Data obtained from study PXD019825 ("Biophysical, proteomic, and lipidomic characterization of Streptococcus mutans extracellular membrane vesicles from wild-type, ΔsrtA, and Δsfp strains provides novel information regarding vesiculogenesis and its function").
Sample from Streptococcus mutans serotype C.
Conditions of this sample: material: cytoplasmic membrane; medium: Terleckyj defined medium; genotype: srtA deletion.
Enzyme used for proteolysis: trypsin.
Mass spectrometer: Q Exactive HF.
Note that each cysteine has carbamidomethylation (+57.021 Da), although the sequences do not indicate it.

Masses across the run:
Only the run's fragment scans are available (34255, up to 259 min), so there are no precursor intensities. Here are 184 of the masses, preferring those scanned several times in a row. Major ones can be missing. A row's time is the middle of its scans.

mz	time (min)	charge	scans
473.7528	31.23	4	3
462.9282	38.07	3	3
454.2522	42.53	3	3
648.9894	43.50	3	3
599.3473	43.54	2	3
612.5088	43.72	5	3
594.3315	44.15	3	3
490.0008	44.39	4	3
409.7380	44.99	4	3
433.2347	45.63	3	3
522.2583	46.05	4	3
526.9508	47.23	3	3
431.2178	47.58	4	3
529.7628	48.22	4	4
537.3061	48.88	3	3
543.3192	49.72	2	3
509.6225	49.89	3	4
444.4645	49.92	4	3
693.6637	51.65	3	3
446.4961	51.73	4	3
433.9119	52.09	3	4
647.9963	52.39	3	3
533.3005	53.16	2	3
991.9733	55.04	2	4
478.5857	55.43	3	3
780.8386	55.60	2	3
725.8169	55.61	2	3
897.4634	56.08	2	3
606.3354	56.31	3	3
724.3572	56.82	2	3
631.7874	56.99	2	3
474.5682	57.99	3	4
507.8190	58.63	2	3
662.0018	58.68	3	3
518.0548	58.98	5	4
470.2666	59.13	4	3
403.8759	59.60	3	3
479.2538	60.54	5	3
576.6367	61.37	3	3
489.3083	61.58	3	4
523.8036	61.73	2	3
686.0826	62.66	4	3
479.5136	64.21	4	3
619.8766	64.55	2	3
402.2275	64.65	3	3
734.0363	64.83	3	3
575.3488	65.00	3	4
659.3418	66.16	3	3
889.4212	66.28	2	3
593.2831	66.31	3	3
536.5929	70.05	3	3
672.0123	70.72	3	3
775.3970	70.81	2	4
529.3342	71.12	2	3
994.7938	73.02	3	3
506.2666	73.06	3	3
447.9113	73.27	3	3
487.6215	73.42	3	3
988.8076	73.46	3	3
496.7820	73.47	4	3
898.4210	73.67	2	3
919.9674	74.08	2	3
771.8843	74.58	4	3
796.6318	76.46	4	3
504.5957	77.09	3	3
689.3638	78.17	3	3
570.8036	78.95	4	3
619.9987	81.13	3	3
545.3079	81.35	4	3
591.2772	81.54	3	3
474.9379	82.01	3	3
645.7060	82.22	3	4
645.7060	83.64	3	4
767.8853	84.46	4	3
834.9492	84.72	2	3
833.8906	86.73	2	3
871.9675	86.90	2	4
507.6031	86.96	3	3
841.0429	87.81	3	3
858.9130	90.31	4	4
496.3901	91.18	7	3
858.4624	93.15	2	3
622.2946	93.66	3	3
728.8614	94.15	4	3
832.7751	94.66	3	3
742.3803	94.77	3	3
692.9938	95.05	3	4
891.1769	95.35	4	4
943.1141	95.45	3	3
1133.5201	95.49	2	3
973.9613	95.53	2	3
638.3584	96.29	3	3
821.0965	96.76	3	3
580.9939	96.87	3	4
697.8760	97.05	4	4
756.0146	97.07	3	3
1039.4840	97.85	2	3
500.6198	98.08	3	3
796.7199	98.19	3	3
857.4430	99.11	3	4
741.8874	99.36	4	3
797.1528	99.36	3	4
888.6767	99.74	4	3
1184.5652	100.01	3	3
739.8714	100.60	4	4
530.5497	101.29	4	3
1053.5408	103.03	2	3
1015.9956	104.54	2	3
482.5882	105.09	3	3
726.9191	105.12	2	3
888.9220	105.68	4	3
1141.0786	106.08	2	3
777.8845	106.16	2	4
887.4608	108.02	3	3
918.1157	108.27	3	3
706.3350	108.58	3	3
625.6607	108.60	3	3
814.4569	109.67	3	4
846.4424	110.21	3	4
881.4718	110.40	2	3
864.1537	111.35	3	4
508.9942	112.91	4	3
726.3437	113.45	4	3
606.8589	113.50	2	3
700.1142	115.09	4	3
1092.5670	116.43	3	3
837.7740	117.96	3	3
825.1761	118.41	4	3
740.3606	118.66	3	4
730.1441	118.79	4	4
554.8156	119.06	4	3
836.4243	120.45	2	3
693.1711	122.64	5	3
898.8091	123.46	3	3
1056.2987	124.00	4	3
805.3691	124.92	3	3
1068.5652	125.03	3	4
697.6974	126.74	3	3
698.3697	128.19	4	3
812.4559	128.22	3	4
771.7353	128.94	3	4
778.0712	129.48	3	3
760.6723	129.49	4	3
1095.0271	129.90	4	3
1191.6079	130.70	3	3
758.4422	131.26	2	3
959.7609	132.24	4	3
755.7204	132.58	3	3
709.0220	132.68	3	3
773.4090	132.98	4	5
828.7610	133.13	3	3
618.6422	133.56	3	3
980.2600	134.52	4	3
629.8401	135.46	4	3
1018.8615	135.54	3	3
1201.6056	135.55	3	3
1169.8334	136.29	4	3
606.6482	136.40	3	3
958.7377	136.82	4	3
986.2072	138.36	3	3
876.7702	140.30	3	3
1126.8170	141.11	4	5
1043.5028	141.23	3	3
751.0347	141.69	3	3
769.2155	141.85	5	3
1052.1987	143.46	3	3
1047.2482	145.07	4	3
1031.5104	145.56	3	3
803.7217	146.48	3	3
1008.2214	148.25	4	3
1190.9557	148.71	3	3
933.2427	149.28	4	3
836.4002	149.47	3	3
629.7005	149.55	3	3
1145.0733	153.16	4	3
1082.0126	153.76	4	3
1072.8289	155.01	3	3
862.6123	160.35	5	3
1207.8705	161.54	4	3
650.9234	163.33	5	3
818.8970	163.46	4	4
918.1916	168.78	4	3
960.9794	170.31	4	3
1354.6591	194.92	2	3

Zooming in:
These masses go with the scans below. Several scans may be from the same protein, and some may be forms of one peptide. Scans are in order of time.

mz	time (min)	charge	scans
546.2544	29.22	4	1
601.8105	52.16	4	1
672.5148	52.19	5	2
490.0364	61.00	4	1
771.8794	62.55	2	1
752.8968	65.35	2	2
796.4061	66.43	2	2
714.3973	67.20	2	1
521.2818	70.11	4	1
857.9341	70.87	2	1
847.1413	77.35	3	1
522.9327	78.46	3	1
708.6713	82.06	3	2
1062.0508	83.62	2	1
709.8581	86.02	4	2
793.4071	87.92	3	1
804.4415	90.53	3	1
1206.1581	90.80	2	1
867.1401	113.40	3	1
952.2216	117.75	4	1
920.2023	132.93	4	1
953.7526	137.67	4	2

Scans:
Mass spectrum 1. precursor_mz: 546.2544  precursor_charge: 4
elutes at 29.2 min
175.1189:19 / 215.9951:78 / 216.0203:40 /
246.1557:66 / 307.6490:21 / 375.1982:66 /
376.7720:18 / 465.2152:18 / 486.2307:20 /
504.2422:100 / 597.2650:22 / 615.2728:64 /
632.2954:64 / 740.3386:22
Candidate: VSAYHYAHYTSAAGAQEEAR, 0.90
Source protein: Lysozyme (atlA, B0I2Y7)
Ion assignments:
175.1189:19 y1 / 215.9951:78 none / 216.0203:40 none /
246.1557:66 y2 / 307.6490:21 y5-H2O^2 / 375.1982:66 y3 /
376.7720:18 none / 465.2152:18 b8^2 / 486.2307:20 y4-H2O /
504.2422:100 y4 / 597.2650:22 b10^2 / 615.2728:64 y5-NH3 /
632.2954:64 y5 / 740.3386:22 b14^2

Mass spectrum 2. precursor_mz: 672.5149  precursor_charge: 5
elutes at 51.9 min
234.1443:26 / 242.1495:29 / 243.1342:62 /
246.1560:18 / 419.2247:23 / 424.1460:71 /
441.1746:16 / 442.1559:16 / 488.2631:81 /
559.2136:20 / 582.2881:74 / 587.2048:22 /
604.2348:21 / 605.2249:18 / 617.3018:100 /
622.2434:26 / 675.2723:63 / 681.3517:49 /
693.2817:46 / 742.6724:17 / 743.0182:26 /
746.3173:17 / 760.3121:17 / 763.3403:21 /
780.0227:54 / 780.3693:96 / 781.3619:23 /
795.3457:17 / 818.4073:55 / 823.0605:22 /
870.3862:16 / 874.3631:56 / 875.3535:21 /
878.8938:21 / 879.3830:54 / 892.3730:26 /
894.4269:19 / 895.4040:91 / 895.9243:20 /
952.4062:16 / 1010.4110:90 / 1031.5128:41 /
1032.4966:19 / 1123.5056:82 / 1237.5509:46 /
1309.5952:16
Candidate: QGDGTYAAQIQLADHNGETGHYNVHVYGQSK, 0.90
Source protein: Lysozyme (atlA, B0I2Y7)
Ion assignments:
234.1443:26 y2 / 242.1495:29 int(QI) / 243.1342:62 none /
246.1560:18 none / 419.2247:23 y4 / 424.1460:71 none /
441.1746:16 b5-H2O / 442.1559:16 b5-NH3 / 488.2631:81 none /
559.2136:20 none / 582.2881:74 y5 / 587.2048:22 none /
604.2348:21 b6-H2O / 605.2249:18 b6-NH3 / 617.3018:100 none /
622.2434:26 b6 / 675.2723:63 b7-H2O / 681.3517:49 y6 /
693.2817:46 b7 / 742.6724:17 y20^3 / 743.0182:26 none /
746.3173:17 b8-H2O / 760.3121:17 none / 763.3403:21 none /
780.0227:54 none / 780.3693:96 none / 781.3619:23 none /
795.3457:17 none / 818.4073:55 y7 / 823.0605:22 y22^3 /
870.3862:16 none / 874.3631:56 b9-H2O / 875.3535:21 b9-NH3 /
878.8938:21 none / 879.3830:54 none / 892.3730:26 b9 /
894.4269:19 none / 895.4040:91 y16^2 / 895.9243:20 none /
952.4062:16 none / 1010.4110:90 none / 1031.5128:41 y9 /
1032.4966:19 none / 1123.5056:82 none / 1237.5509:46 none /
1309.5952:16 none

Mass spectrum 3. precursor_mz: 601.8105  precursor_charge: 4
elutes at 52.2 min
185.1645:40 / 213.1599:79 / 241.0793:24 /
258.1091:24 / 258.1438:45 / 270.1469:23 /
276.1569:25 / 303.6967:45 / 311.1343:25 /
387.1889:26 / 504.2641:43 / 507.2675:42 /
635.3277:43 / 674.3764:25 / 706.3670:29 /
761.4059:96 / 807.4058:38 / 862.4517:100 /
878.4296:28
Candidate: SSLTQDKQVQAQEVTSAVVEEK, 0.90
Source protein: Lysozyme (atlA, B0I2Y7)
Ion assignments:
185.1645:40 none / 213.1599:79 none / 241.0793:24 none /
258.1091:24 int(QE) / 258.1438:45 y2-H2O / 270.1469:23 b3-H2O /
276.1569:25 y2 / 303.6967:45 none / 311.1343:25 none /
387.1889:26 y3-H2O / 504.2641:43 y4 / 507.2675:42 none /
635.3277:43 none / 674.3764:25 y6 / 706.3670:29 y19^3 /
761.4059:96 y7 / 807.4058:38 none / 862.4517:100 y8 /
878.4296:28 none

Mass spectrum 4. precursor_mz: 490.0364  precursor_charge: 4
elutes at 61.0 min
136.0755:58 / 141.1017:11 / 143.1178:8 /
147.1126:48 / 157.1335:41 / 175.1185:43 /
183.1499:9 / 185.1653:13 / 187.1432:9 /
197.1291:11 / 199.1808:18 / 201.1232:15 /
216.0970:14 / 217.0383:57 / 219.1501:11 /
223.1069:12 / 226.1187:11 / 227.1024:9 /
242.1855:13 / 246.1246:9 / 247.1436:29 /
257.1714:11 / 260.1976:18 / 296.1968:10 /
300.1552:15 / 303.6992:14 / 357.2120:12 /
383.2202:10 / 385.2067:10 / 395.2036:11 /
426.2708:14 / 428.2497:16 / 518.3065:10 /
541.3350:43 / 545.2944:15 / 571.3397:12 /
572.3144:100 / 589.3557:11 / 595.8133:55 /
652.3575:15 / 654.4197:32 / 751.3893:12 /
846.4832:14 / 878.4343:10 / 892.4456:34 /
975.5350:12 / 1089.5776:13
Candidate: IKDIALITNEEKESILK, 0.99
Source protein: Bacitracin synthetase 1 BacA (bacA1, Q8DTJ5)
Ion assignments:
136.0755:58 none / 141.1017:11 none / 143.1178:8 none /
147.1126:48 y1 / 157.1335:41 none / 175.1185:43 none /
183.1499:9 none / 185.1653:13 none / 187.1432:9 y3^2 /
197.1291:11 none / 199.1808:18 none / 201.1232:15 none /
216.0970:14 none / 217.0383:57 none / 219.1501:11 none /
223.1069:12 none / 226.1187:11 none / 227.1024:9 none /
242.1855:13 b2 / 246.1246:9 none / 247.1436:29 none /
257.1714:11 none / 260.1976:18 y2 / 296.1968:10 none /
300.1552:15 int(DIA) / 303.6992:14 none / 357.2120:12 b3 /
383.2202:10 none / 385.2067:10 none / 395.2036:11 none /
426.2708:14 b8-NH3^2 / 428.2497:16 int(KDIA) / 518.3065:10 none /
541.3350:43 b5 / 545.2944:15 y9^2 / 571.3397:12 y5-H2O /
572.3144:100 none / 589.3557:11 y5 / 595.8133:55 y10^2 /
652.3575:15 y11^2 / 654.4197:32 b6 / 751.3893:12 none /
846.4832:14 y7 / 878.4343:10 none / 892.4456:34 none /
975.5350:12 y8 / 1089.5776:13 y9

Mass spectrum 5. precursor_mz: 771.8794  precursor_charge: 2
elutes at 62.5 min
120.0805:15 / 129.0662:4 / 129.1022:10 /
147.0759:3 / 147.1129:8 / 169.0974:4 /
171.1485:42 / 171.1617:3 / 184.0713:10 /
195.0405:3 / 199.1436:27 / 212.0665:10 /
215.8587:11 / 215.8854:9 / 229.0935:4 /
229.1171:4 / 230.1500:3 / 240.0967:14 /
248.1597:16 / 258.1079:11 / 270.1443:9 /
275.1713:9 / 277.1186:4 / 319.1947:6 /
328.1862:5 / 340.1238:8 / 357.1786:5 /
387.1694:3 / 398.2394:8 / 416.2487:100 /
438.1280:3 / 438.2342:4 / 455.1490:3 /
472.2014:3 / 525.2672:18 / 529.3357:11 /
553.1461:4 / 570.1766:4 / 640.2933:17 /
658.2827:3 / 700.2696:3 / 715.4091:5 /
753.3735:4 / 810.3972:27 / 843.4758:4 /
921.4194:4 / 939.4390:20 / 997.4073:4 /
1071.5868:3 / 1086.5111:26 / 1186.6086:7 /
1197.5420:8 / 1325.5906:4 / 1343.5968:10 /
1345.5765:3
Candidate: NNQDDIQWIPATK, 0.99
Source protein: Lysozyme (atlA, B0I2Y7)
Ion assignments:
120.0805:15 none / 129.0662:4 none / 129.1022:10 y1-H2O /
147.0759:3 none / 147.1129:8 y1 / 169.0974:4 none /
171.1485:42 none / 171.1617:3 none / 184.0713:10 none /
195.0405:3 none / 199.1436:27 none / 212.0665:10 b2-NH3 /
215.8587:11 none / 215.8854:9 none / 229.0935:4 b2 /
229.1171:4 none / 230.1500:3 y2-H2O / 240.0967:14 none /
248.1597:16 y2 / 258.1079:11 none / 270.1443:9 int(PAT) /
275.1713:9 none / 277.1186:4 none / 319.1947:6 y3 /
328.1862:5 none / 340.1238:8 b3-NH3 / 357.1786:5 int(DIQ) /
387.1694:3 none / 398.2394:8 y4-H2O / 416.2487:100 y4 /
438.1280:3 none / 438.2342:4 none / 455.1490:3 b4-NH3 /
472.2014:3 int(QDDI) / 525.2672:18 none / 529.3357:11 y5 /
553.1461:4 none / 570.1766:4 b5-NH3 / 640.2933:17 none /
658.2827:3 none / 700.2696:3 none / 715.4091:5 y6 /
753.3735:4 none / 810.3972:27 none / 843.4758:4 y7 /
921.4194:4 none / 939.4390:20 none / 997.4073:4 b8-NH3 /
1071.5868:3 y9 / 1086.5111:26 none / 1186.6086:7 y10 /
1197.5420:8 none / 1325.5906:4 none / 1343.5968:10 none /
1345.5765:3 none
Another precursor seems to contribute: VVEQFEGLDSYGAK/2 at m/z 771.38, with b2 = 199.1436, y3 = 275.1713, b3 = 328.1862, y4 = 438.2342, y5 = 525.2672, y6 = 640.2933, y7 = 753.3735, y8 = 810.3972, y9 = 939.4390, y10 = 1086.5111

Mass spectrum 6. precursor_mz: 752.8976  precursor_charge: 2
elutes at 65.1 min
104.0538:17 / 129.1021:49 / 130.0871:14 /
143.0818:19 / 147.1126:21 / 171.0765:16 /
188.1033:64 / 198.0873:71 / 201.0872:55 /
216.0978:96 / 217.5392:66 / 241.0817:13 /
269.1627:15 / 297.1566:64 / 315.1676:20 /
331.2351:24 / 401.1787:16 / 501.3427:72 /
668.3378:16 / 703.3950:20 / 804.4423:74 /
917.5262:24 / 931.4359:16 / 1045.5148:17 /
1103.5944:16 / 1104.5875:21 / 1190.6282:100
Candidate: NTVSADLTSDGIALK, 0.99
Source protein: Lysozyme (atlA, B0I2Y7)
Ion assignments:
104.0538:17 none / 129.1021:49 y1-H2O / 130.0871:14 y1-NH3 /
143.0818:19 none / 147.1126:21 y1 / 171.0765:16 none /
188.1033:64 a2 / 198.0873:71 b2-H2O / 201.0872:55 none /
216.0978:96 b2 / 217.5392:66 none / 241.0817:13 none /
269.1627:15 none / 297.1566:64 b3-H2O / 315.1676:20 b3 /
331.2351:24 y3 / 401.1787:16 none / 501.3427:72 y5 /
668.3378:16 none / 703.3950:20 y7 / 804.4423:74 y8 /
917.5262:24 y9 / 931.4359:16 none / 1045.5148:17 none /
1103.5944:16 y11 / 1104.5875:21 none / 1190.6282:100 y12

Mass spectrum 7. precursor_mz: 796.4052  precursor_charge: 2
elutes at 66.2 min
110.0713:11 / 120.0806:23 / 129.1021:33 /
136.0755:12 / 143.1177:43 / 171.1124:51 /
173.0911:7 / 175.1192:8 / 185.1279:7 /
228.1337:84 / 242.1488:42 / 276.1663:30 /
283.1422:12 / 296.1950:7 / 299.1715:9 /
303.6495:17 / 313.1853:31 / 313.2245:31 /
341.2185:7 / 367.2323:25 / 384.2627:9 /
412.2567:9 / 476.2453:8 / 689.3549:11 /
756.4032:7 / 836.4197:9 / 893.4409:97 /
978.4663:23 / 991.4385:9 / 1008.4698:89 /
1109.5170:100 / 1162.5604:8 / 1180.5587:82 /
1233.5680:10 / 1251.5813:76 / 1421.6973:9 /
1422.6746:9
Candidate: AVGLAATDGFNVAETR, 0.99
Source protein: Lysozyme (atlA, B0I2Y7)
Ion assignments:
110.0713:11 none / 120.0806:23 Imm-F / 129.1021:33 none /
136.0755:12 none / 143.1177:43 a2 / 171.1124:51 b2 /
173.0911:7 int(AT) / 175.1192:8 y1 / 185.1279:7 int(LA) /
228.1337:84 b3 / 242.1488:42 int(GLA) / 276.1663:30 y2 /
283.1422:12 none / 296.1950:7 none / 299.1715:9 none /
303.6495:17 none / 313.1853:31 int(GLAA) / 313.2245:31 a4 /
341.2185:7 b4 / 367.2323:25 none / 384.2627:9 a5 /
412.2567:9 b5 / 476.2453:8 y4 / 689.3549:11 y6 /
756.4032:7 none / 836.4197:9 y7 / 893.4409:97 y8 /
978.4663:23 none / 991.4385:9 y9-NH3 / 1008.4698:89 y9 /
1109.5170:100 y10 / 1162.5604:8 y11-H2O / 1180.5587:82 y11 /
1233.5680:10 y12-H2O / 1251.5813:76 y12 / 1421.6973:9 y14 /
1422.6746:9 none

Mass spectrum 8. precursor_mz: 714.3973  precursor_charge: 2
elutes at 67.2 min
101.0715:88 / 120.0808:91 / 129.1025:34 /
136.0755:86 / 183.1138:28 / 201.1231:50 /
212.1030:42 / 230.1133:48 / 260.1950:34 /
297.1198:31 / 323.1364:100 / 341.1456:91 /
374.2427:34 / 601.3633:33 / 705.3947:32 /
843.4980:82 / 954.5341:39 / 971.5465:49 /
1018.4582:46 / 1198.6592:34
Candidate: QTQVQELVQNLK, 0.99
Source protein: Integral membrane protein (SMU_237c, Q8DW39)
Ion assignments:
101.0715:88 a1 / 120.0808:91 none / 129.1025:34 y1-H2O /
136.0755:86 none / 183.1138:28 none / 201.1231:50 none /
212.1030:42 b2-H2O / 230.1133:48 b2 / 260.1950:34 y2 /
297.1198:31 none / 323.1364:100 none / 341.1456:91 b3-NH3 /
374.2427:34 y3 / 601.3633:33 y5 / 705.3947:32 precursor-H2O^2 /
843.4980:82 y7 / 954.5341:39 y8-NH3 / 971.5465:49 y8 /
1018.4582:46 none / 1198.6592:34 y10

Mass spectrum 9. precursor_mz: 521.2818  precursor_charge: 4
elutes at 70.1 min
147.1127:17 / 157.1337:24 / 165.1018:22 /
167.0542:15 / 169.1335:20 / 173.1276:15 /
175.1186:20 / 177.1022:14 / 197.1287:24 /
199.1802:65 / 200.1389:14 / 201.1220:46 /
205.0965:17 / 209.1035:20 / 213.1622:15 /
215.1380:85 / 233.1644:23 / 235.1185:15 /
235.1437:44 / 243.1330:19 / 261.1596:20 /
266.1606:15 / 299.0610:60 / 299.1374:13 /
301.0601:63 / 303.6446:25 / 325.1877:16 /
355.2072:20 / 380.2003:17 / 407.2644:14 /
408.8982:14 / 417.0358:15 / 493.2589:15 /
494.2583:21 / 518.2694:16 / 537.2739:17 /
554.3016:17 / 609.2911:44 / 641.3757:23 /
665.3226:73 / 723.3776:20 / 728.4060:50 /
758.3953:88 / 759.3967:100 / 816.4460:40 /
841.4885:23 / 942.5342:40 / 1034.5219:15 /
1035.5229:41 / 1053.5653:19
Candidate: KASYSQYALQTLSPHFLK, 0.99
Source protein: Bacitracin synthetase 1 BacA (bacA1, Q8DTJ5)
Ion assignments:
147.1127:17 y1 / 157.1337:24 none / 165.1018:22 none /
167.0542:15 none / 169.1335:20 none / 173.1276:15 none /
175.1186:20 none / 177.1022:14 none / 197.1287:24 none /
199.1802:65 none / 200.1389:14 b2 / 201.1220:46 none /
205.0965:17 none / 209.1035:20 none / 213.1622:15 none /
215.1380:85 none / 233.1644:23 none / 235.1185:15 none /
235.1437:44 none / 243.1330:19 none / 261.1596:20 none /
266.1606:15 none / 299.0610:60 none / 299.1374:13 none /
301.0601:63 none / 303.6446:25 none / 325.1877:16 none /
355.2072:20 none / 380.2003:17 none / 407.2644:14 y3 /
408.8982:14 none / 417.0358:15 none / 493.2589:15 none /
494.2583:21 none / 518.2694:16 none / 537.2739:17 none /
554.3016:17 none / 609.2911:44 none / 641.3757:23 y5 /
665.3226:73 b6 / 723.3776:20 none / 728.4060:50 y6 /
758.3953:88 none / 759.3967:100 none / 816.4460:40 none /
841.4885:23 y7 / 942.5342:40 y8 / 1034.5219:15 none /
1035.5229:41 none / 1053.5653:19 y9-NH3

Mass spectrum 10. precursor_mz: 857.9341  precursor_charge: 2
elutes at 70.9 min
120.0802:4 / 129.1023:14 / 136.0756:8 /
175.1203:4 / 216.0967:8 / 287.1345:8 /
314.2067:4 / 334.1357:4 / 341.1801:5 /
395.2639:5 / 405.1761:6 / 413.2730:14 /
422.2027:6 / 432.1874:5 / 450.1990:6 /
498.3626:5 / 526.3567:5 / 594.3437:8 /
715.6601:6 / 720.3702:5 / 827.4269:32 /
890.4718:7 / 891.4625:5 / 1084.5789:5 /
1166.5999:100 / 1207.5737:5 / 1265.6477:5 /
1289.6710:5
Candidate: SGAAYVPIEPSLPEER, 0.90
Source protein: Bacitracin synthetase 1 BacA (bacA1, Q8DTJ5)
Ion assignments:
120.0802:4 none / 129.1023:14 none / 136.0756:8 Imm-Y /
175.1203:4 y1 / 216.0967:8 b3 / 287.1345:8 b4 /
314.2067:4 none / 334.1357:4 none / 341.1801:5 none /
395.2639:5 none / 405.1761:6 none / 413.2730:14 none /
422.2027:6 a5 / 432.1874:5 b5-H2O / 450.1990:6 b5 /
498.3626:5 none / 526.3567:5 none / 594.3437:8 none /
715.6601:6 none / 720.3702:5 none / 827.4269:32 y7 /
890.4718:7 none / 891.4625:5 none / 1084.5789:5 none /
1166.5999:100 y10 / 1207.5737:5 none / 1265.6477:5 none /
1289.6710:5 none

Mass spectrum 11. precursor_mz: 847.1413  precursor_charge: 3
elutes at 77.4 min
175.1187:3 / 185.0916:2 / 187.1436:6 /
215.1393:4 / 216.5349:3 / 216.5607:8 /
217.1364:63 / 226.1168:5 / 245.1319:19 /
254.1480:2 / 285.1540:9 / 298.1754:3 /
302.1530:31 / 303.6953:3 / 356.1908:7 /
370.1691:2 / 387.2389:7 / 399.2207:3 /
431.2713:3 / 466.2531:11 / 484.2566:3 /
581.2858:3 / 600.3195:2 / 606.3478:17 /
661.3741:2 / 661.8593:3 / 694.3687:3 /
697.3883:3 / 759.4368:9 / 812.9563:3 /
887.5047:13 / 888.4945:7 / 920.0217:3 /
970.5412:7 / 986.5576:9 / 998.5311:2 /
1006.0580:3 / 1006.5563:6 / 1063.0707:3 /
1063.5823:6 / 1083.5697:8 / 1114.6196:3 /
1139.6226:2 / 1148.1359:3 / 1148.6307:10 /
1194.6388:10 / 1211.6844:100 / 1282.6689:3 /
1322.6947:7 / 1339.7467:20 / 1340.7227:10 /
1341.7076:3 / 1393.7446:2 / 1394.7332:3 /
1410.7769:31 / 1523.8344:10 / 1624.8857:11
Candidate: MIGLNATTLTIAQPQVQTNIQRK, 0.99
Source protein: Lysozyme (atlA, B0I2Y7)
Ion assignments:
175.1187:3 none / 185.0916:2 none / 187.1436:6 int(TL-CO) /
215.1393:4 int(TL) / 216.5349:3 none / 216.5607:8 none /
217.1364:63 a2 / 226.1168:5 int(QP) / 245.1319:19 b2 /
254.1480:2 none / 285.1540:9 int(GLN) / 298.1754:3 none /
302.1530:31 b3 / 303.6953:3 none / 356.1908:7 int(QVQ) /
370.1691:2 none / 387.2389:7 none / 399.2207:3 none /
431.2713:3 y3 / 466.2531:11 none / 484.2566:3 none /
581.2858:3 none / 600.3195:2 b6 / 606.3478:17 y10^2 /
661.3741:2 y11-H2O^2 / 661.8593:3 y11-NH3^2 / 694.3687:3 none /
697.3883:3 y12-NH3^2 / 759.4368:9 y6 / 812.9563:3 y14^2 /
887.5047:13 y7 / 888.4945:7 none / 920.0217:3 y16^2 /
970.5412:7 y17^2 / 986.5576:9 y8 / 998.5311:2 b10-H2O /
1006.0580:3 y18^2 / 1006.5563:6 y18^2 13C / 1063.0707:3 y19^2 /
1063.5823:6 none / 1083.5697:8 none / 1114.6196:3 y9 /
1139.6226:2 y21-NH3^2 / 1148.1359:3 y21^2 / 1148.6307:10 none /
1194.6388:10 y10-NH3 / 1211.6844:100 y10 / 1282.6689:3 none /
1322.6947:7 y11-NH3 / 1339.7467:20 y11 / 1340.7227:10 none /
1341.7076:3 none / 1393.7446:2 y12-NH3 / 1394.7332:3 none /
1410.7769:31 y12 / 1523.8344:10 none / 1624.8857:11 y14

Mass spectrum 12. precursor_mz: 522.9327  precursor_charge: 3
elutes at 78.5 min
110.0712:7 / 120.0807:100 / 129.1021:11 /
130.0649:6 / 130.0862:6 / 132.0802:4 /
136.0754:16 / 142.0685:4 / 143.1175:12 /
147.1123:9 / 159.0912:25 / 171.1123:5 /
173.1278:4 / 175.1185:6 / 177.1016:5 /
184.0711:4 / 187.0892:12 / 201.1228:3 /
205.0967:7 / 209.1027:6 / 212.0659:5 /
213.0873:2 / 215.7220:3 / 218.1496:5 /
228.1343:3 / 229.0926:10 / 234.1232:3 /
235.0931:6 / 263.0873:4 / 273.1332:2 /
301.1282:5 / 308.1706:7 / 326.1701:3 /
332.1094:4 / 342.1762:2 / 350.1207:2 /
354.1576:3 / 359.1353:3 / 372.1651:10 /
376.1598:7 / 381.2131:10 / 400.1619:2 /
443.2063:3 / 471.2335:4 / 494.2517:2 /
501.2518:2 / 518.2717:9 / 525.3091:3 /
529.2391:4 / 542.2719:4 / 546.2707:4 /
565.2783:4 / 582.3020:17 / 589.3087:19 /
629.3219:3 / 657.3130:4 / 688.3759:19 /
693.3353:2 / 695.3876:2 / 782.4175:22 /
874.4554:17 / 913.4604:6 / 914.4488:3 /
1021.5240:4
Candidate: FGINNFWVAHYAK, 0.99
Source protein: Lysozyme (atlA, B0I2Y7)
Ion assignments:
110.0712:7 Imm-H / 120.0807:100 Imm-F / 129.1021:11 y1-H2O /
130.0649:6 none / 130.0862:6 y1-NH3 / 132.0802:4 none /
136.0754:16 Imm-Y / 142.0685:4 none / 143.1175:12 int(GI-CO) /
147.1123:9 y1 / 159.0912:25 Imm-W / 171.1123:5 int(GI) /
173.1278:4 none / 175.1185:6 none / 177.1016:5 a2 /
184.0711:4 none / 187.0892:12 b2-H2O / 201.1228:3 y2-NH3 /
205.0967:7 b2 / 209.1027:6 int(AH) / 212.0659:5 none /
213.0873:2 none / 215.7220:3 none / 218.1496:5 y2 /
228.1343:3 int(IN) / 229.0926:10 int(NN) / 234.1232:3 none /
235.0931:6 none / 263.0873:4 none / 273.1332:2 int(HY-CO) /
301.1282:5 int(HY) / 308.1706:7 int(VAH) / 326.1701:3 none /
332.1094:4 none / 342.1762:2 int(INN) / 350.1207:2 none /
354.1576:3 none / 359.1353:3 none / 372.1651:10 int(AHY) /
376.1598:7 int(NNF) / 381.2131:10 y3 / 400.1619:2 none /
443.2063:3 int(AHYA) / 471.2335:4 int(VAHY) / 494.2517:2 int(WVAH) /
501.2518:2 none / 518.2717:9 y4 / 525.3091:3 none /
529.2391:4 b5-NH3 / 542.2719:4 none / 546.2707:4 b5 /
565.2783:4 none / 582.3020:17 none / 589.3087:19 y5 /
629.3219:3 none / 657.3130:4 none / 688.3759:19 y6 /
693.3353:2 b6 / 695.3876:2 none / 782.4175:22 none /
874.4554:17 y7 / 913.4604:6 none / 914.4488:3 none /
1021.5240:4 y8

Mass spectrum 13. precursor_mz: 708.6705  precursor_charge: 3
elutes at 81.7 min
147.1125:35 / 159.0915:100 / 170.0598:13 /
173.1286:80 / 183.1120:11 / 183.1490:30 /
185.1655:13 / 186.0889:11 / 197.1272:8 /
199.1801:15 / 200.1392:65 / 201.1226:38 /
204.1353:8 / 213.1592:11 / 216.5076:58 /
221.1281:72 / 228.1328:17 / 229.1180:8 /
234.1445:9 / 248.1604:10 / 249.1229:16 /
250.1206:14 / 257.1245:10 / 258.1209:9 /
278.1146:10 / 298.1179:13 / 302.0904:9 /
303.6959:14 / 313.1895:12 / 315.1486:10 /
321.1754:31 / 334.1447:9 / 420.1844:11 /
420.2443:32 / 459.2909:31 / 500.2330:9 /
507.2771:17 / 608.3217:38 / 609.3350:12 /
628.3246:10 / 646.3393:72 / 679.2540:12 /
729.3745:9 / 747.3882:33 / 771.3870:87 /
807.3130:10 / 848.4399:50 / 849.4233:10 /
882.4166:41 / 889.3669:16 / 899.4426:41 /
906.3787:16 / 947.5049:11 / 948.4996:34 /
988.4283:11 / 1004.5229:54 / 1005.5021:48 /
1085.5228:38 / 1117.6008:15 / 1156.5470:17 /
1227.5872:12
Candidate: SLNYYANAAAWQYTSVSSK, 0.99
Source protein: Lysozyme (atlA, B0I2Y7)
Ion assignments:
147.1125:35 y1 / 159.0915:100 Imm-W / 170.0598:13 none /
173.1286:80 a2 / 183.1120:11 b2-H2O / 183.1490:30 none /
185.1655:13 none / 186.0889:11 none / 197.1272:8 none /
199.1801:15 none / 200.1392:65 int(LN-CO) / 201.1226:38 b2 /
204.1353:8 none / 213.1592:11 none / 216.5076:58 none /
221.1281:72 none / 228.1328:17 int(LN) / 229.1180:8 none /
234.1445:9 y2 / 248.1604:10 none / 249.1229:16 none /
250.1206:14 none / 257.1245:10 int(ANA) / 258.1209:9 int(AW) /
278.1146:10 int(NY) / 298.1179:13 none / 302.0904:9 none /
303.6959:14 none / 313.1895:12 none / 315.1486:10 none /
321.1754:31 y3 / 334.1447:9 none / 420.1844:11 int(YANA) /
420.2443:32 y4 / 459.2909:31 none / 500.2330:9 none /
507.2771:17 y5 / 608.3217:38 y6 / 609.3350:12 none /
628.3246:10 none / 646.3393:72 none / 679.2540:12 none /
729.3745:9 none / 747.3882:33 none / 771.3870:87 y7 /
807.3130:10 none / 848.4399:50 none / 849.4233:10 none /
882.4166:41 y8-NH3 / 889.3669:16 none / 899.4426:41 y8 /
906.3787:16 none / 947.5049:11 none / 948.4996:34 none /
988.4283:11 none / 1004.5229:54 none / 1005.5021:48 none /
1085.5228:38 y9 / 1117.6008:15 none / 1156.5470:17 y10 /
1227.5872:12 y11

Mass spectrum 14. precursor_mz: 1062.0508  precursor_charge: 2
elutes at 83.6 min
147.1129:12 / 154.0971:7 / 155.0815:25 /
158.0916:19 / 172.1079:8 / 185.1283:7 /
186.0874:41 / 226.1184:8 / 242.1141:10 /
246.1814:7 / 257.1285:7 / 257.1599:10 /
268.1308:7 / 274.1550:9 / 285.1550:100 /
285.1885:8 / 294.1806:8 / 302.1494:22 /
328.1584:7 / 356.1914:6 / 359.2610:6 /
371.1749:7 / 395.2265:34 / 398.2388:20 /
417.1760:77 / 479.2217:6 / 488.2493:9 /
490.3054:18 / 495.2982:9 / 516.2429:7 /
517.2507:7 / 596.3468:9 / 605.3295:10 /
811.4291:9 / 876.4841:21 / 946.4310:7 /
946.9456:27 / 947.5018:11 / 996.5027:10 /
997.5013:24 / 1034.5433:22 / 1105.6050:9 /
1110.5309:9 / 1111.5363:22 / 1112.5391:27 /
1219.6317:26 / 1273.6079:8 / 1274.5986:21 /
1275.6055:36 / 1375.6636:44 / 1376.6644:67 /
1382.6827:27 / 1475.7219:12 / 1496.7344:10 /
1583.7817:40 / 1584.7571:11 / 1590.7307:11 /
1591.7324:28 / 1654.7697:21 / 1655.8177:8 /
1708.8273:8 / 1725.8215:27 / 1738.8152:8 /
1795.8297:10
Candidate: NAVIAASNYNASAGTIDMIVK, 0.90
Source protein: Lysozyme (atlA, B0I2Y7)
Ion assignments:
147.1129:12 y1 / 154.0971:7 none / 155.0815:25 none /
158.0916:19 a2 / 172.1079:8 none / 185.1283:7 none /
186.0874:41 b2 / 226.1184:8 none / 242.1141:10 none /
246.1814:7 y2 / 257.1285:7 none / 257.1599:10 a3 /
268.1308:7 b3-NH3 / 274.1550:9 none / 285.1550:100 b3 /
285.1885:8 none / 294.1806:8 none / 302.1494:22 none /
328.1584:7 none / 356.1914:6 none / 359.2610:6 y3 /
371.1749:7 none / 395.2265:34 none / 398.2388:20 b4 /
417.1760:77 none / 479.2217:6 none / 488.2493:9 none /
490.3054:18 y4 / 495.2982:9 none / 516.2429:7 none /
517.2507:7 none / 596.3468:9 none / 605.3295:10 y5 /
811.4291:9 none / 876.4841:21 y8 / 946.4310:7 none /
946.9456:27 none / 947.5018:11 none / 996.5027:10 y20-NH3^2 /
997.5013:24 none / 1034.5433:22 y10 / 1105.6050:9 y11 /
1110.5309:9 none / 1111.5363:22 none / 1112.5391:27 none /
1219.6317:26 y12 / 1273.6079:8 none / 1274.5986:21 none /
1275.6055:36 none / 1375.6636:44 none / 1376.6644:67 none /
1382.6827:27 y13 / 1475.7219:12 none / 1496.7344:10 y14 /
1583.7817:40 y15 / 1584.7571:11 none / 1590.7307:11 none /
1591.7324:28 none / 1654.7697:21 none / 1655.8177:8 none /
1708.8273:8 y17-NH3 / 1725.8215:27 y17 / 1738.8152:8 none /
1795.8297:10 none

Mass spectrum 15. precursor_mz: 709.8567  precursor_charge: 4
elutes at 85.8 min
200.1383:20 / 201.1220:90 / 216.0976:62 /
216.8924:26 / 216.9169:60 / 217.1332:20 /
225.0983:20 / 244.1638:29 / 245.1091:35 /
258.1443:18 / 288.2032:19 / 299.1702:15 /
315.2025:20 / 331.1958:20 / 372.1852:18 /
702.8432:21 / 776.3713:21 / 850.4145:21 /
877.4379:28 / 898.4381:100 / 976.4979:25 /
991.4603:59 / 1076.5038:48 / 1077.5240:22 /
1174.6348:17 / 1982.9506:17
Candidate: TVSAVNIAVWSEDKGQDDLKWYSPK, 0.90
Source protein: Lysozyme (atlA, B0I2Y7)
Ion assignments:
200.1383:20 none / 201.1220:90 b2 / 216.0976:62 none /
216.8924:26 none / 216.9169:60 none / 217.1332:20 none /
225.0983:20 none / 244.1638:29 y2 / 245.1091:35 none /
258.1443:18 int(VSA) / 288.2032:19 none / 299.1702:15 int(NIA) /
315.2025:20 none / 331.1958:20 y3 / 372.1852:18 int(SAVN) /
702.8432:21 none / 776.3713:21 none / 850.4145:21 y22^3 /
877.4379:28 none / 898.4381:100 none / 976.4979:25 none /
991.4603:59 y16^2 / 1076.5038:48 y18^2 / 1077.5240:22 none /
1174.6348:17 none / 1982.9506:17 none

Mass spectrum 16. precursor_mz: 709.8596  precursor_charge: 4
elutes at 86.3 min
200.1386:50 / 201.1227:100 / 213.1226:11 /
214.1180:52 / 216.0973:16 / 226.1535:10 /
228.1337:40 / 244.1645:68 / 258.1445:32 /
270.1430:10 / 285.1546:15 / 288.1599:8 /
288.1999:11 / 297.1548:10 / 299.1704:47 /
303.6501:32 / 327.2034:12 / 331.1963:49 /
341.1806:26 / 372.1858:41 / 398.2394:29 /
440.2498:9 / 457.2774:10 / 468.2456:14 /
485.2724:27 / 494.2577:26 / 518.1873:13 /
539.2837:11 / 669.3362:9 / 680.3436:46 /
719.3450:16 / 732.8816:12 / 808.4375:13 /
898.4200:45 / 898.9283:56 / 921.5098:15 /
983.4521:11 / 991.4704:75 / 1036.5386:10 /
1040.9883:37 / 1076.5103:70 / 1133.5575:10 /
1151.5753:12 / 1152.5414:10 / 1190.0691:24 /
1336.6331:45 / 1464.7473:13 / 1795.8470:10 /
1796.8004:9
The same precursor as scan 15. Recurring here: that scan's b2, y2, y3, y16^2 and y18^2.
Candidate: TVSAVNIAVWSEDKGQDDLKWYSPK, 0.99
Source protein: Lysozyme (atlA, B0I2Y7)
Ion assignments:
200.1386:50 int(NI-CO) / 201.1227:100 b2 / 213.1226:11 none /
214.1180:52 int(VN) / 216.0973:16 none / 226.1535:10 y2-H2O /
228.1337:40 int(NI) / 244.1645:68 y2 / 258.1445:32 int(VSA) /
270.1430:10 b3-H2O / 285.1546:15 int(AVN) / 288.1599:8 b3 /
288.1999:11 none / 297.1548:10 none / 299.1704:47 int(NIA) /
303.6501:32 none / 327.2034:12 int(VNI) / 331.1963:49 y3 /
341.1806:26 b4-H2O / 372.1858:41 int(SAVN) / 398.2394:29 int(AVNI) /
440.2498:9 b5-H2O / 457.2774:10 none / 468.2456:14 none /
485.2724:27 none / 494.2577:26 y4 / 518.1873:13 int(WSED) /
539.2837:11 none / 669.3362:9 none / 680.3436:46 y5 /
719.3450:16 none / 732.8816:12 y12^2 / 808.4375:13 y6 /
898.4200:45 y15^2 / 898.9283:56 y15^2 13C / 921.5098:15 y7 /
983.4521:11 none / 991.4704:75 y16^2 / 1036.5386:10 y8 /
1040.9883:37 y17^2 / 1076.5103:70 y18^2 / 1133.5575:10 y9-H2O /
1151.5753:12 y9 / 1152.5414:10 none / 1190.0691:24 y20^2 /
1336.6331:45 y11 / 1464.7473:13 y12 / 1795.8470:10 y15 /
1796.8004:9 none

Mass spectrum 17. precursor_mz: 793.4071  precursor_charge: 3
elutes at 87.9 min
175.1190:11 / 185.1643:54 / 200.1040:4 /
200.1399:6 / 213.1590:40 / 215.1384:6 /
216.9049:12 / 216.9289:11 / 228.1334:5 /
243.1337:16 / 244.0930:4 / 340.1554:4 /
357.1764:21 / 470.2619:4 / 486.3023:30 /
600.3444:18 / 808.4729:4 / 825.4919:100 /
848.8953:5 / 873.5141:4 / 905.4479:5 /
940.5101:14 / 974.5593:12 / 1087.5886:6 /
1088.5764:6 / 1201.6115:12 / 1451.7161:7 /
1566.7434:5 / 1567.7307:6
Candidate: none found

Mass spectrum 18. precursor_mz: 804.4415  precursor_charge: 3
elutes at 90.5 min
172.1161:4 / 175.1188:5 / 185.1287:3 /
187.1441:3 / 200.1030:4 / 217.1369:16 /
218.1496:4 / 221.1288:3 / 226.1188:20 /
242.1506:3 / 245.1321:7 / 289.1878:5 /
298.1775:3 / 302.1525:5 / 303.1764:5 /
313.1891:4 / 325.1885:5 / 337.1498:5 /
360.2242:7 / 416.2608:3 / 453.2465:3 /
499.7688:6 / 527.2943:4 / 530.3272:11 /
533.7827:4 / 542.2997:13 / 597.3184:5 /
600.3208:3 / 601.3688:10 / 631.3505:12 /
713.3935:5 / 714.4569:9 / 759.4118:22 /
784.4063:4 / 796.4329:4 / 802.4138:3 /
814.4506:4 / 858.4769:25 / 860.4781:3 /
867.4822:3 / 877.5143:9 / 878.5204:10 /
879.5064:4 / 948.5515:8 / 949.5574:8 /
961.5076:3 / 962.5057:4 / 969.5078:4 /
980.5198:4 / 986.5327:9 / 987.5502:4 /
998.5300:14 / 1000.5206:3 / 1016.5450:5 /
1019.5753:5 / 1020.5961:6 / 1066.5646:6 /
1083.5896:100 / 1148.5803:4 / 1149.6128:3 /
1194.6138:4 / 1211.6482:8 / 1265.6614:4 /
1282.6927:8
Compared with scan 11, the neutral mass is about 128.10 Da lighter. Recurring here: that scan's b2, b3 and b6. Moved by the same mass: scan 11's y3 to 303.1764 (y2 here), y6 to 631.3505 (y5 here), y7 to 759.4118 (y6 here), y8 to 858.4769 (y7 here), y9 to 986.5327 (y8 here).
Candidate: MIGLNATTLTIAQPQVQTNIQR, 0.99
Source protein: Lysozyme (atlA, B0I2Y7)
Ion assignments:
172.1161:4 none / 175.1188:5 y1 / 185.1287:3 int(IA) /
187.1441:3 none / 200.1030:4 int(AQ) / 217.1369:16 a2 /
218.1496:4 none / 221.1288:3 none / 226.1188:20 int(QP) /
242.1506:3 int(IQ) / 245.1321:7 b2 / 289.1878:5 none /
298.1775:3 none / 302.1525:5 b3 / 303.1764:5 y2 /
313.1891:4 int(IAQ) / 325.1885:5 int(PQV) / 337.1498:5 none /
360.2242:7 none / 416.2608:3 y3 / 453.2465:3 int(QPQV) /
499.7688:6 none / 527.2943:4 none / 530.3272:11 none /
533.7827:4 y9-NH3^2 / 542.2997:13 y9^2 / 597.3184:5 y10-H2O^2 /
600.3208:3 b6 / 601.3688:10 none / 631.3505:12 y5 /
713.3935:5 none / 714.4569:9 none / 759.4118:22 y6 /
784.4063:4 b8-H2O / 796.4329:4 none / 802.4138:3 b8 /
814.4506:4 none / 858.4769:25 y7 / 860.4781:3 none /
867.4822:3 none / 877.5143:9 none / 878.5204:10 none /
879.5064:4 none / 948.5515:8 none / 949.5574:8 none /
961.5076:3 none / 962.5057:4 none / 969.5078:4 y8-NH3 /
980.5198:4 none / 986.5327:9 y8 / 987.5502:4 none /
998.5300:14 b10-H2O / 1000.5206:3 none / 1016.5450:5 b10 /
1019.5753:5 none / 1020.5961:6 none / 1066.5646:6 y9-NH3 /
1083.5896:100 y9 / 1148.5803:4 none / 1149.6128:3 none /
1194.6138:4 y10-NH3 / 1211.6482:8 y10 / 1265.6614:4 y11-NH3 /
1282.6927:8 y11
Another precursor seems to contribute: KNNVASVTFADNEAAYLAGIAAAK/3 at m/z 803.75, with y2 = 218.1496, y3 = 289.1878, y4 = 360.2242, b5 = 527.2943, y6 = 530.3272, y7 = 601.3688, b7 = 713.3935, y9 = 877.5143, y10 = 948.5515, b9 = 961.5076

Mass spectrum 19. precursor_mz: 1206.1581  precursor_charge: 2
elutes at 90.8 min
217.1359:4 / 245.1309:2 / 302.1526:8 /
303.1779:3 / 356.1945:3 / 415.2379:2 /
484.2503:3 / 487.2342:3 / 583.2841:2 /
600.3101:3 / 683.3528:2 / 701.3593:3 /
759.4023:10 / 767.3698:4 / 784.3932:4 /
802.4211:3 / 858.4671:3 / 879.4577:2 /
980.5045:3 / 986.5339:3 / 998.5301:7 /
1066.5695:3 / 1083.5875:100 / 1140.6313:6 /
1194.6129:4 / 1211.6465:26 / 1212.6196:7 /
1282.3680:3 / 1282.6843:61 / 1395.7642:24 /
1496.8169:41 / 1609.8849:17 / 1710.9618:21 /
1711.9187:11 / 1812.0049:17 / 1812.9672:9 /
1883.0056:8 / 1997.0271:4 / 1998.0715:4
Same neutral mass as scan 18, in a different charge state and at about the same time. Shared peaks include that scan's b8, y2, y6, y7, y8, y9, y10 and y11.
Candidate: MIGLNATTLTIAQPQVQTNIQR, 0.99
Source protein: Lysozyme (atlA, B0I2Y7)
Ion assignments:
217.1359:4 a2 / 245.1309:2 b2 / 302.1526:8 b3 /
303.1779:3 y2 / 356.1945:3 int(QVQ) / 415.2379:2 b4 /
484.2503:3 none / 487.2342:3 none / 583.2841:2 b6-NH3 /
600.3101:3 b6 / 683.3528:2 b7-H2O / 701.3593:3 b7 /
759.4023:10 y6 / 767.3698:4 none / 784.3932:4 b8-H2O /
802.4211:3 b8 / 858.4671:3 y7 / 879.4577:2 none /
980.5045:3 none / 986.5339:3 y8 / 998.5301:7 b10-H2O /
1066.5695:3 y9-NH3 / 1083.5875:100 y9 / 1140.6313:6 y21^2 /
1194.6129:4 y10-NH3 / 1211.6465:26 y10 / 1212.6196:7 none /
1282.3680:3 none / 1282.6843:61 y11 / 1395.7642:24 y12 /
1496.8169:41 y13 / 1609.8849:17 y14 / 1710.9618:21 y15 /
1711.9187:11 none / 1812.0049:17 y16 / 1812.9672:9 none /
1883.0056:8 y17 / 1997.0271:4 none / 1998.0715:4 none

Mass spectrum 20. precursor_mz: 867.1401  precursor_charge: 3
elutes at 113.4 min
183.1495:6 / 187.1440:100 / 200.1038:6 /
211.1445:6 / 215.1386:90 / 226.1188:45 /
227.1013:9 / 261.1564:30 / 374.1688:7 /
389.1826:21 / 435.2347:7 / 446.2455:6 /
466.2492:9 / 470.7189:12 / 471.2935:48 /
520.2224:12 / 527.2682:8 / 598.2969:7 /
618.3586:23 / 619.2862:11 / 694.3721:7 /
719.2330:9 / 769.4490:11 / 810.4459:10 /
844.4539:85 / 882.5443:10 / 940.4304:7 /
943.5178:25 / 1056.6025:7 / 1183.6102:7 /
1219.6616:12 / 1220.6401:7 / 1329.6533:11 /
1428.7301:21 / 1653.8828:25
Candidate: TLLPQYMVPSHIYIVPEFPINK, 0.90
Source protein: Bacitracin synthetase 1 BacA (bacA1, Q8DTJ5)
Ion assignments:
183.1495:6 int(LP-CO) / 187.1440:100 a2 / 200.1038:6 none /
211.1445:6 int(LP) / 215.1386:90 b2 / 226.1188:45 int(PQ) /
227.1013:9 int(PE) / 261.1564:30 y2 / 374.1688:7 int(PEF) /
389.1826:21 int(PQY) / 435.2347:7 int(PSHI) / 446.2455:6 none /
466.2492:9 none / 470.7189:12 none / 471.2935:48 y4 /
520.2224:12 int(PQYM) / 527.2682:8 none / 598.2969:7 int(PSHIY) /
618.3586:23 y5 / 619.2862:11 int(PQYMV) / 694.3721:7 none /
719.2330:9 none / 769.4490:11 none / 810.4459:10 none /
844.4539:85 y7 / 882.5443:10 none / 940.4304:7 none /
943.5178:25 y8 / 1056.6025:7 y9 / 1183.6102:7 none /
1219.6616:12 y10 / 1220.6401:7 none / 1329.6533:11 none /
1428.7301:21 none / 1653.8828:25 y14

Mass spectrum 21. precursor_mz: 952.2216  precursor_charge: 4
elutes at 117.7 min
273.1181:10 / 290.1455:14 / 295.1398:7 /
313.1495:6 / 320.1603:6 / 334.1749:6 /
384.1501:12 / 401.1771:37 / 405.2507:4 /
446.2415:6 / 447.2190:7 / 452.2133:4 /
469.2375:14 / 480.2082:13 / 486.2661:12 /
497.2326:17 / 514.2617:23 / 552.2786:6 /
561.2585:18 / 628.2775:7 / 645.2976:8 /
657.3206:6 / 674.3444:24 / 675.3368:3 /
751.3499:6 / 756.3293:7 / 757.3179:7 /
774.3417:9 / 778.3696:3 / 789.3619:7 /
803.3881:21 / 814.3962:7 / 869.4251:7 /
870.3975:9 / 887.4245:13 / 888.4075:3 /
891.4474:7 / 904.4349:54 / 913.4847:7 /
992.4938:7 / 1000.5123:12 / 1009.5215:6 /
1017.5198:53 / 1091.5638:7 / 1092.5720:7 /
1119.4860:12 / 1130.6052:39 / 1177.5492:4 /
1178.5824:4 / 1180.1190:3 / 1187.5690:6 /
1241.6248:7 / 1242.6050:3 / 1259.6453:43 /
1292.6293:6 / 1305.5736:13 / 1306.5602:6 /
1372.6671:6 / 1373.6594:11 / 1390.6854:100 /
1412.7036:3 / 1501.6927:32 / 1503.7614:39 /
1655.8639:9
Candidate: KSATNFEITVSNVPNTISGIMVPVWSDQNGQDDIK picked at isotope +1, 0.35; alternatively KSATNFELTVSNVPNTISGIMVPVWSDQNGQDDIK picked at isotope +1, 0.35; alternatively KSATNFEITVSNVPN(+0.98)TISGIMVPVWSDQNGQDDIK, 0.20
Source protein: Lysozyme (atlA, B0I2Y7)
Ion assignments (top candidate):
273.1181:10 none / 290.1455:14 none / 295.1398:7 none /
313.1495:6 none / 320.1603:6 none / 334.1749:6 none /
384.1501:12 none / 401.1771:37 none / 405.2507:4 none /
446.2415:6 none / 447.2190:7 none / 452.2133:4 none /
469.2375:14 none / 480.2082:13 none / 486.2661:12 none /
497.2326:17 none / 514.2617:23 none / 552.2786:6 none /
561.2585:18 none / 628.2775:7 none / 645.2976:8 none /
657.3206:6 y6-H2O / 674.3444:24 none / 675.3368:3 y6 /
751.3499:6 y13^2 / 756.3293:7 none / 757.3179:7 none /
774.3417:9 none / 778.3696:3 b7 / 789.3619:7 y7 /
803.3881:21 none / 814.3962:7 none / 869.4251:7 none /
870.3975:9 none / 887.4245:13 none / 888.4075:3 none /
891.4474:7 b8 / 904.4349:54 none / 913.4847:7 none /
992.4938:7 b9 / 1000.5123:12 none / 1009.5215:6 none /
1017.5198:53 none / 1091.5638:7 b10 / 1092.5720:7 b10 13C /
1119.4860:12 y10 / 1130.6052:39 none / 1177.5492:4 none /
1178.5824:4 b11 / 1180.1190:3 none / 1187.5690:6 none /
1241.6248:7 b24-H2O^2 / 1242.6050:3 none / 1259.6453:43 none /
1292.6293:6 b12 / 1305.5736:13 y11 / 1306.5602:6 none /
1372.6671:6 none / 1373.6594:11 none / 1390.6854:100 none /
1412.7036:3 none / 1501.6927:32 y13 / 1503.7614:39 none /
1655.8639:9 none

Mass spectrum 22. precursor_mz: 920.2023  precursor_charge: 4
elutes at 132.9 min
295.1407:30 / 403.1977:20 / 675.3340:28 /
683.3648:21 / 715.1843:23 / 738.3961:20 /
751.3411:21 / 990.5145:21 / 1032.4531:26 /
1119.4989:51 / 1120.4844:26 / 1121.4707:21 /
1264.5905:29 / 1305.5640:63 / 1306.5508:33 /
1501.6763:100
Candidate: SATNFEITVSNVPNTISGIMVPVWSDQNGQDDIK picked at isotope +1, 0.20; alternatively SATNFELTVSNVPNTISGIMVPVWSDQNGQDDIK picked at isotope +1, 0.20; alternatively SATN(+0.98)FEITVSNVPNTISGIMVPVWSDQNGQDDIK, 0.10; alternatively SATNFEITVSN(+0.98)VPNTISGIMVPVWSDQNGQDDIK, 0.10
Source protein: Lysozyme (atlA, B0I2Y7), if the peptide is right
Ion assignments (top candidate):
295.1407:30 none / 403.1977:20 none / 675.3340:28 y6 /
683.3648:21 none / 715.1843:23 none / 738.3961:20 none /
751.3411:21 y13^2 / 990.5145:21 none / 1032.4531:26 y9 /
1119.4989:51 y10 / 1120.4844:26 none / 1121.4707:21 none /
1264.5905:29 none / 1305.5640:63 y11 / 1306.5508:33 none /
1501.6763:100 y13

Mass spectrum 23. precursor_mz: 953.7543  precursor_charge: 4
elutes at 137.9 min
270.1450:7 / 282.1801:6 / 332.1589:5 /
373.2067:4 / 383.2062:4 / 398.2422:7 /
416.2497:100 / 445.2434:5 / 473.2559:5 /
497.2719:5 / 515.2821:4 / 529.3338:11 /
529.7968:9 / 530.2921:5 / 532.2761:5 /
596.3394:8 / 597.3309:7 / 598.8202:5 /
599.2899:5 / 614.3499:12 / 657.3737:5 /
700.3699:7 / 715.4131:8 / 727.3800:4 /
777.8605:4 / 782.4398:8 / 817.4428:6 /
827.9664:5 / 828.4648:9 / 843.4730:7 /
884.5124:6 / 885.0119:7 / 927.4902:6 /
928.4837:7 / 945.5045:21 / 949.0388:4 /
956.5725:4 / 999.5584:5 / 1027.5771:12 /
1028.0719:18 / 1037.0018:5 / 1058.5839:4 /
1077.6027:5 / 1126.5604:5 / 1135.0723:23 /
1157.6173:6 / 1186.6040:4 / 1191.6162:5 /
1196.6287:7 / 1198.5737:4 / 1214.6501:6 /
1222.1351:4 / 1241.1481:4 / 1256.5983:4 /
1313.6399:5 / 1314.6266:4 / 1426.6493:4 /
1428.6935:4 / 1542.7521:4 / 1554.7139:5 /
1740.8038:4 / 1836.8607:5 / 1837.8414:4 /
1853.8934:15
Compared with scan 5, this peptide measures about 2269.24 Da heavier. The peaks in common include scan 5's y4, y5, y6, y7 and y10.
Candidate: VTVSNLPAYISSVVIPVWTDKNNQDDIQWIPATK, 0.90
Source protein: Lysozyme (atlA, B0I2Y7)
Ion assignments:
270.1450:7 int(PAT) / 282.1801:6 b3-H2O / 332.1589:5 int(PAY) /
373.2067:4 int(SSVV) / 383.2062:4 int(PVW) / 398.2422:7 y4-H2O /
416.2497:100 y4 / 445.2434:5 int(LPAY) / 473.2559:5 none /
497.2719:5 none / 515.2821:4 none / 529.3338:11 y5 /
529.7968:9 none / 530.2921:5 none / 532.2761:5 int(PAYIS) /
596.3394:8 b6-H2O / 597.3309:7 b6-NH3 / 598.8202:5 none /
599.2899:5 none / 614.3499:12 b6 / 657.3737:5 none /
700.3699:7 none / 715.4131:8 y6 / 727.3800:4 int(PVWTDK) /
777.8605:4 none / 782.4398:8 b8 / 817.4428:6 none /
827.9664:5 none / 828.4648:9 none / 843.4730:7 y7 /
884.5124:6 none / 885.0119:7 none / 927.4902:6 b9-H2O /
928.4837:7 b9-NH3 / 945.5045:21 b9 / 949.0388:4 none /
956.5725:4 none / 999.5584:5 none / 1027.5771:12 none /
1028.0719:18 none / 1037.0018:5 y17^2 / 1058.5839:4 b10 /
1077.6027:5 none / 1126.5604:5 y19-NH3^2 / 1135.0723:23 y19^2 /
1157.6173:6 none / 1186.6040:4 y10 / 1191.6162:5 y20^2 /
1196.6287:7 none / 1198.5737:4 none / 1214.6501:6 b12-H2O /
1222.1351:4 none / 1241.1481:4 y21^2 / 1256.5983:4 none /
1313.6399:5 none / 1314.6266:4 none / 1426.6493:4 none /
1428.6935:4 y12 / 1542.7521:4 y13 / 1554.7139:5 none /
1740.8038:4 none / 1836.8607:5 none / 1837.8414:4 none /
1853.8934:15 none

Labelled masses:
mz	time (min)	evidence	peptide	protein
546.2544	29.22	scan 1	VSAYHYAHYTSAAGAQEEAR	atlA
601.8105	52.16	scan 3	SSLTQDKQVQAQEVTSAVVEEK	atlA
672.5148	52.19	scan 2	QGDGTYAAQIQLADHNGETGHYNVHVYGQSK	atlA
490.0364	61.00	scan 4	IKDIALITNEEKESILK	bacA1
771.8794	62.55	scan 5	NNQDDIQWIPATK	atlA
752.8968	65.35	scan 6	NTVSADLTSDGIALK	atlA
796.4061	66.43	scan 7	AVGLAATDGFNVAETR	atlA
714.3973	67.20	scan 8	QTQVQELVQNLK	Integral membrane protein (Q8DW39)
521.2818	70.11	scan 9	KASYSQYALQTLSPHFLK	bacA1
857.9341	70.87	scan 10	SGAAYVPIEPSLPEER	bacA1
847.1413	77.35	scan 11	MIGLNATTLTIAQPQVQTNIQRK	atlA
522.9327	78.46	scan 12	FGINNFWVAHYAK	atlA
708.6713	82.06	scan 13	SLNYYANAAAWQYTSVSSK	atlA
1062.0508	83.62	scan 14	NAVIAASNYNASAGTIDMIVK	atlA
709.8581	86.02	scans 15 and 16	TVSAVNIAVWSEDKGQDDLKWYSPK	atlA
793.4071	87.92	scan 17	unknown	-
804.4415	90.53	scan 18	MIGLNATTLTIAQPQVQTNIQR	atlA
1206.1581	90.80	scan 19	MIGLNATTLTIAQPQVQTNIQR	atlA
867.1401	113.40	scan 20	TLLPQYMVPSHIYIVPEFPINK	bacA1
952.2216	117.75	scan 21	KSATNFEITVSNVPNTISGIMVPVWSDQNGQDDIK picked at isotope +1 (I or L uncertain)	atlA
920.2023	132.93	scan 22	SATNFEITVSNVPNTISGIMVPVWSDQNGQDDIK picked at isotope +1 (only a guess)	atlA, if the peptide is right
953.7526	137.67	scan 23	VTVSNLPAYISSVVIPVWTDKNNQDDIQWIPATK	atlA

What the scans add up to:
- Scans 1, 2, 3, 5, 6, 7, 11, 12, 13, 14, 15, 16, 18, 19, 21 and 23: 14 peptides of Lysozyme (atlA, B0I2Y7). These scans cover residues 171-192, 258-314, 400-424, 476-490, 581-645, 650-686, 830-849, 919-931 and 943-961 of its 979 residues. Scan 22 may belong here too.
- Scans 4, 9, 10 and 20: 4 peptides of Bacitracin synthetase 1 BacA (bacA1, Q8DTJ5). These scans cover residues 169-185, 940-957, 1297-1312 and 1685-1706 of its 2724 residues.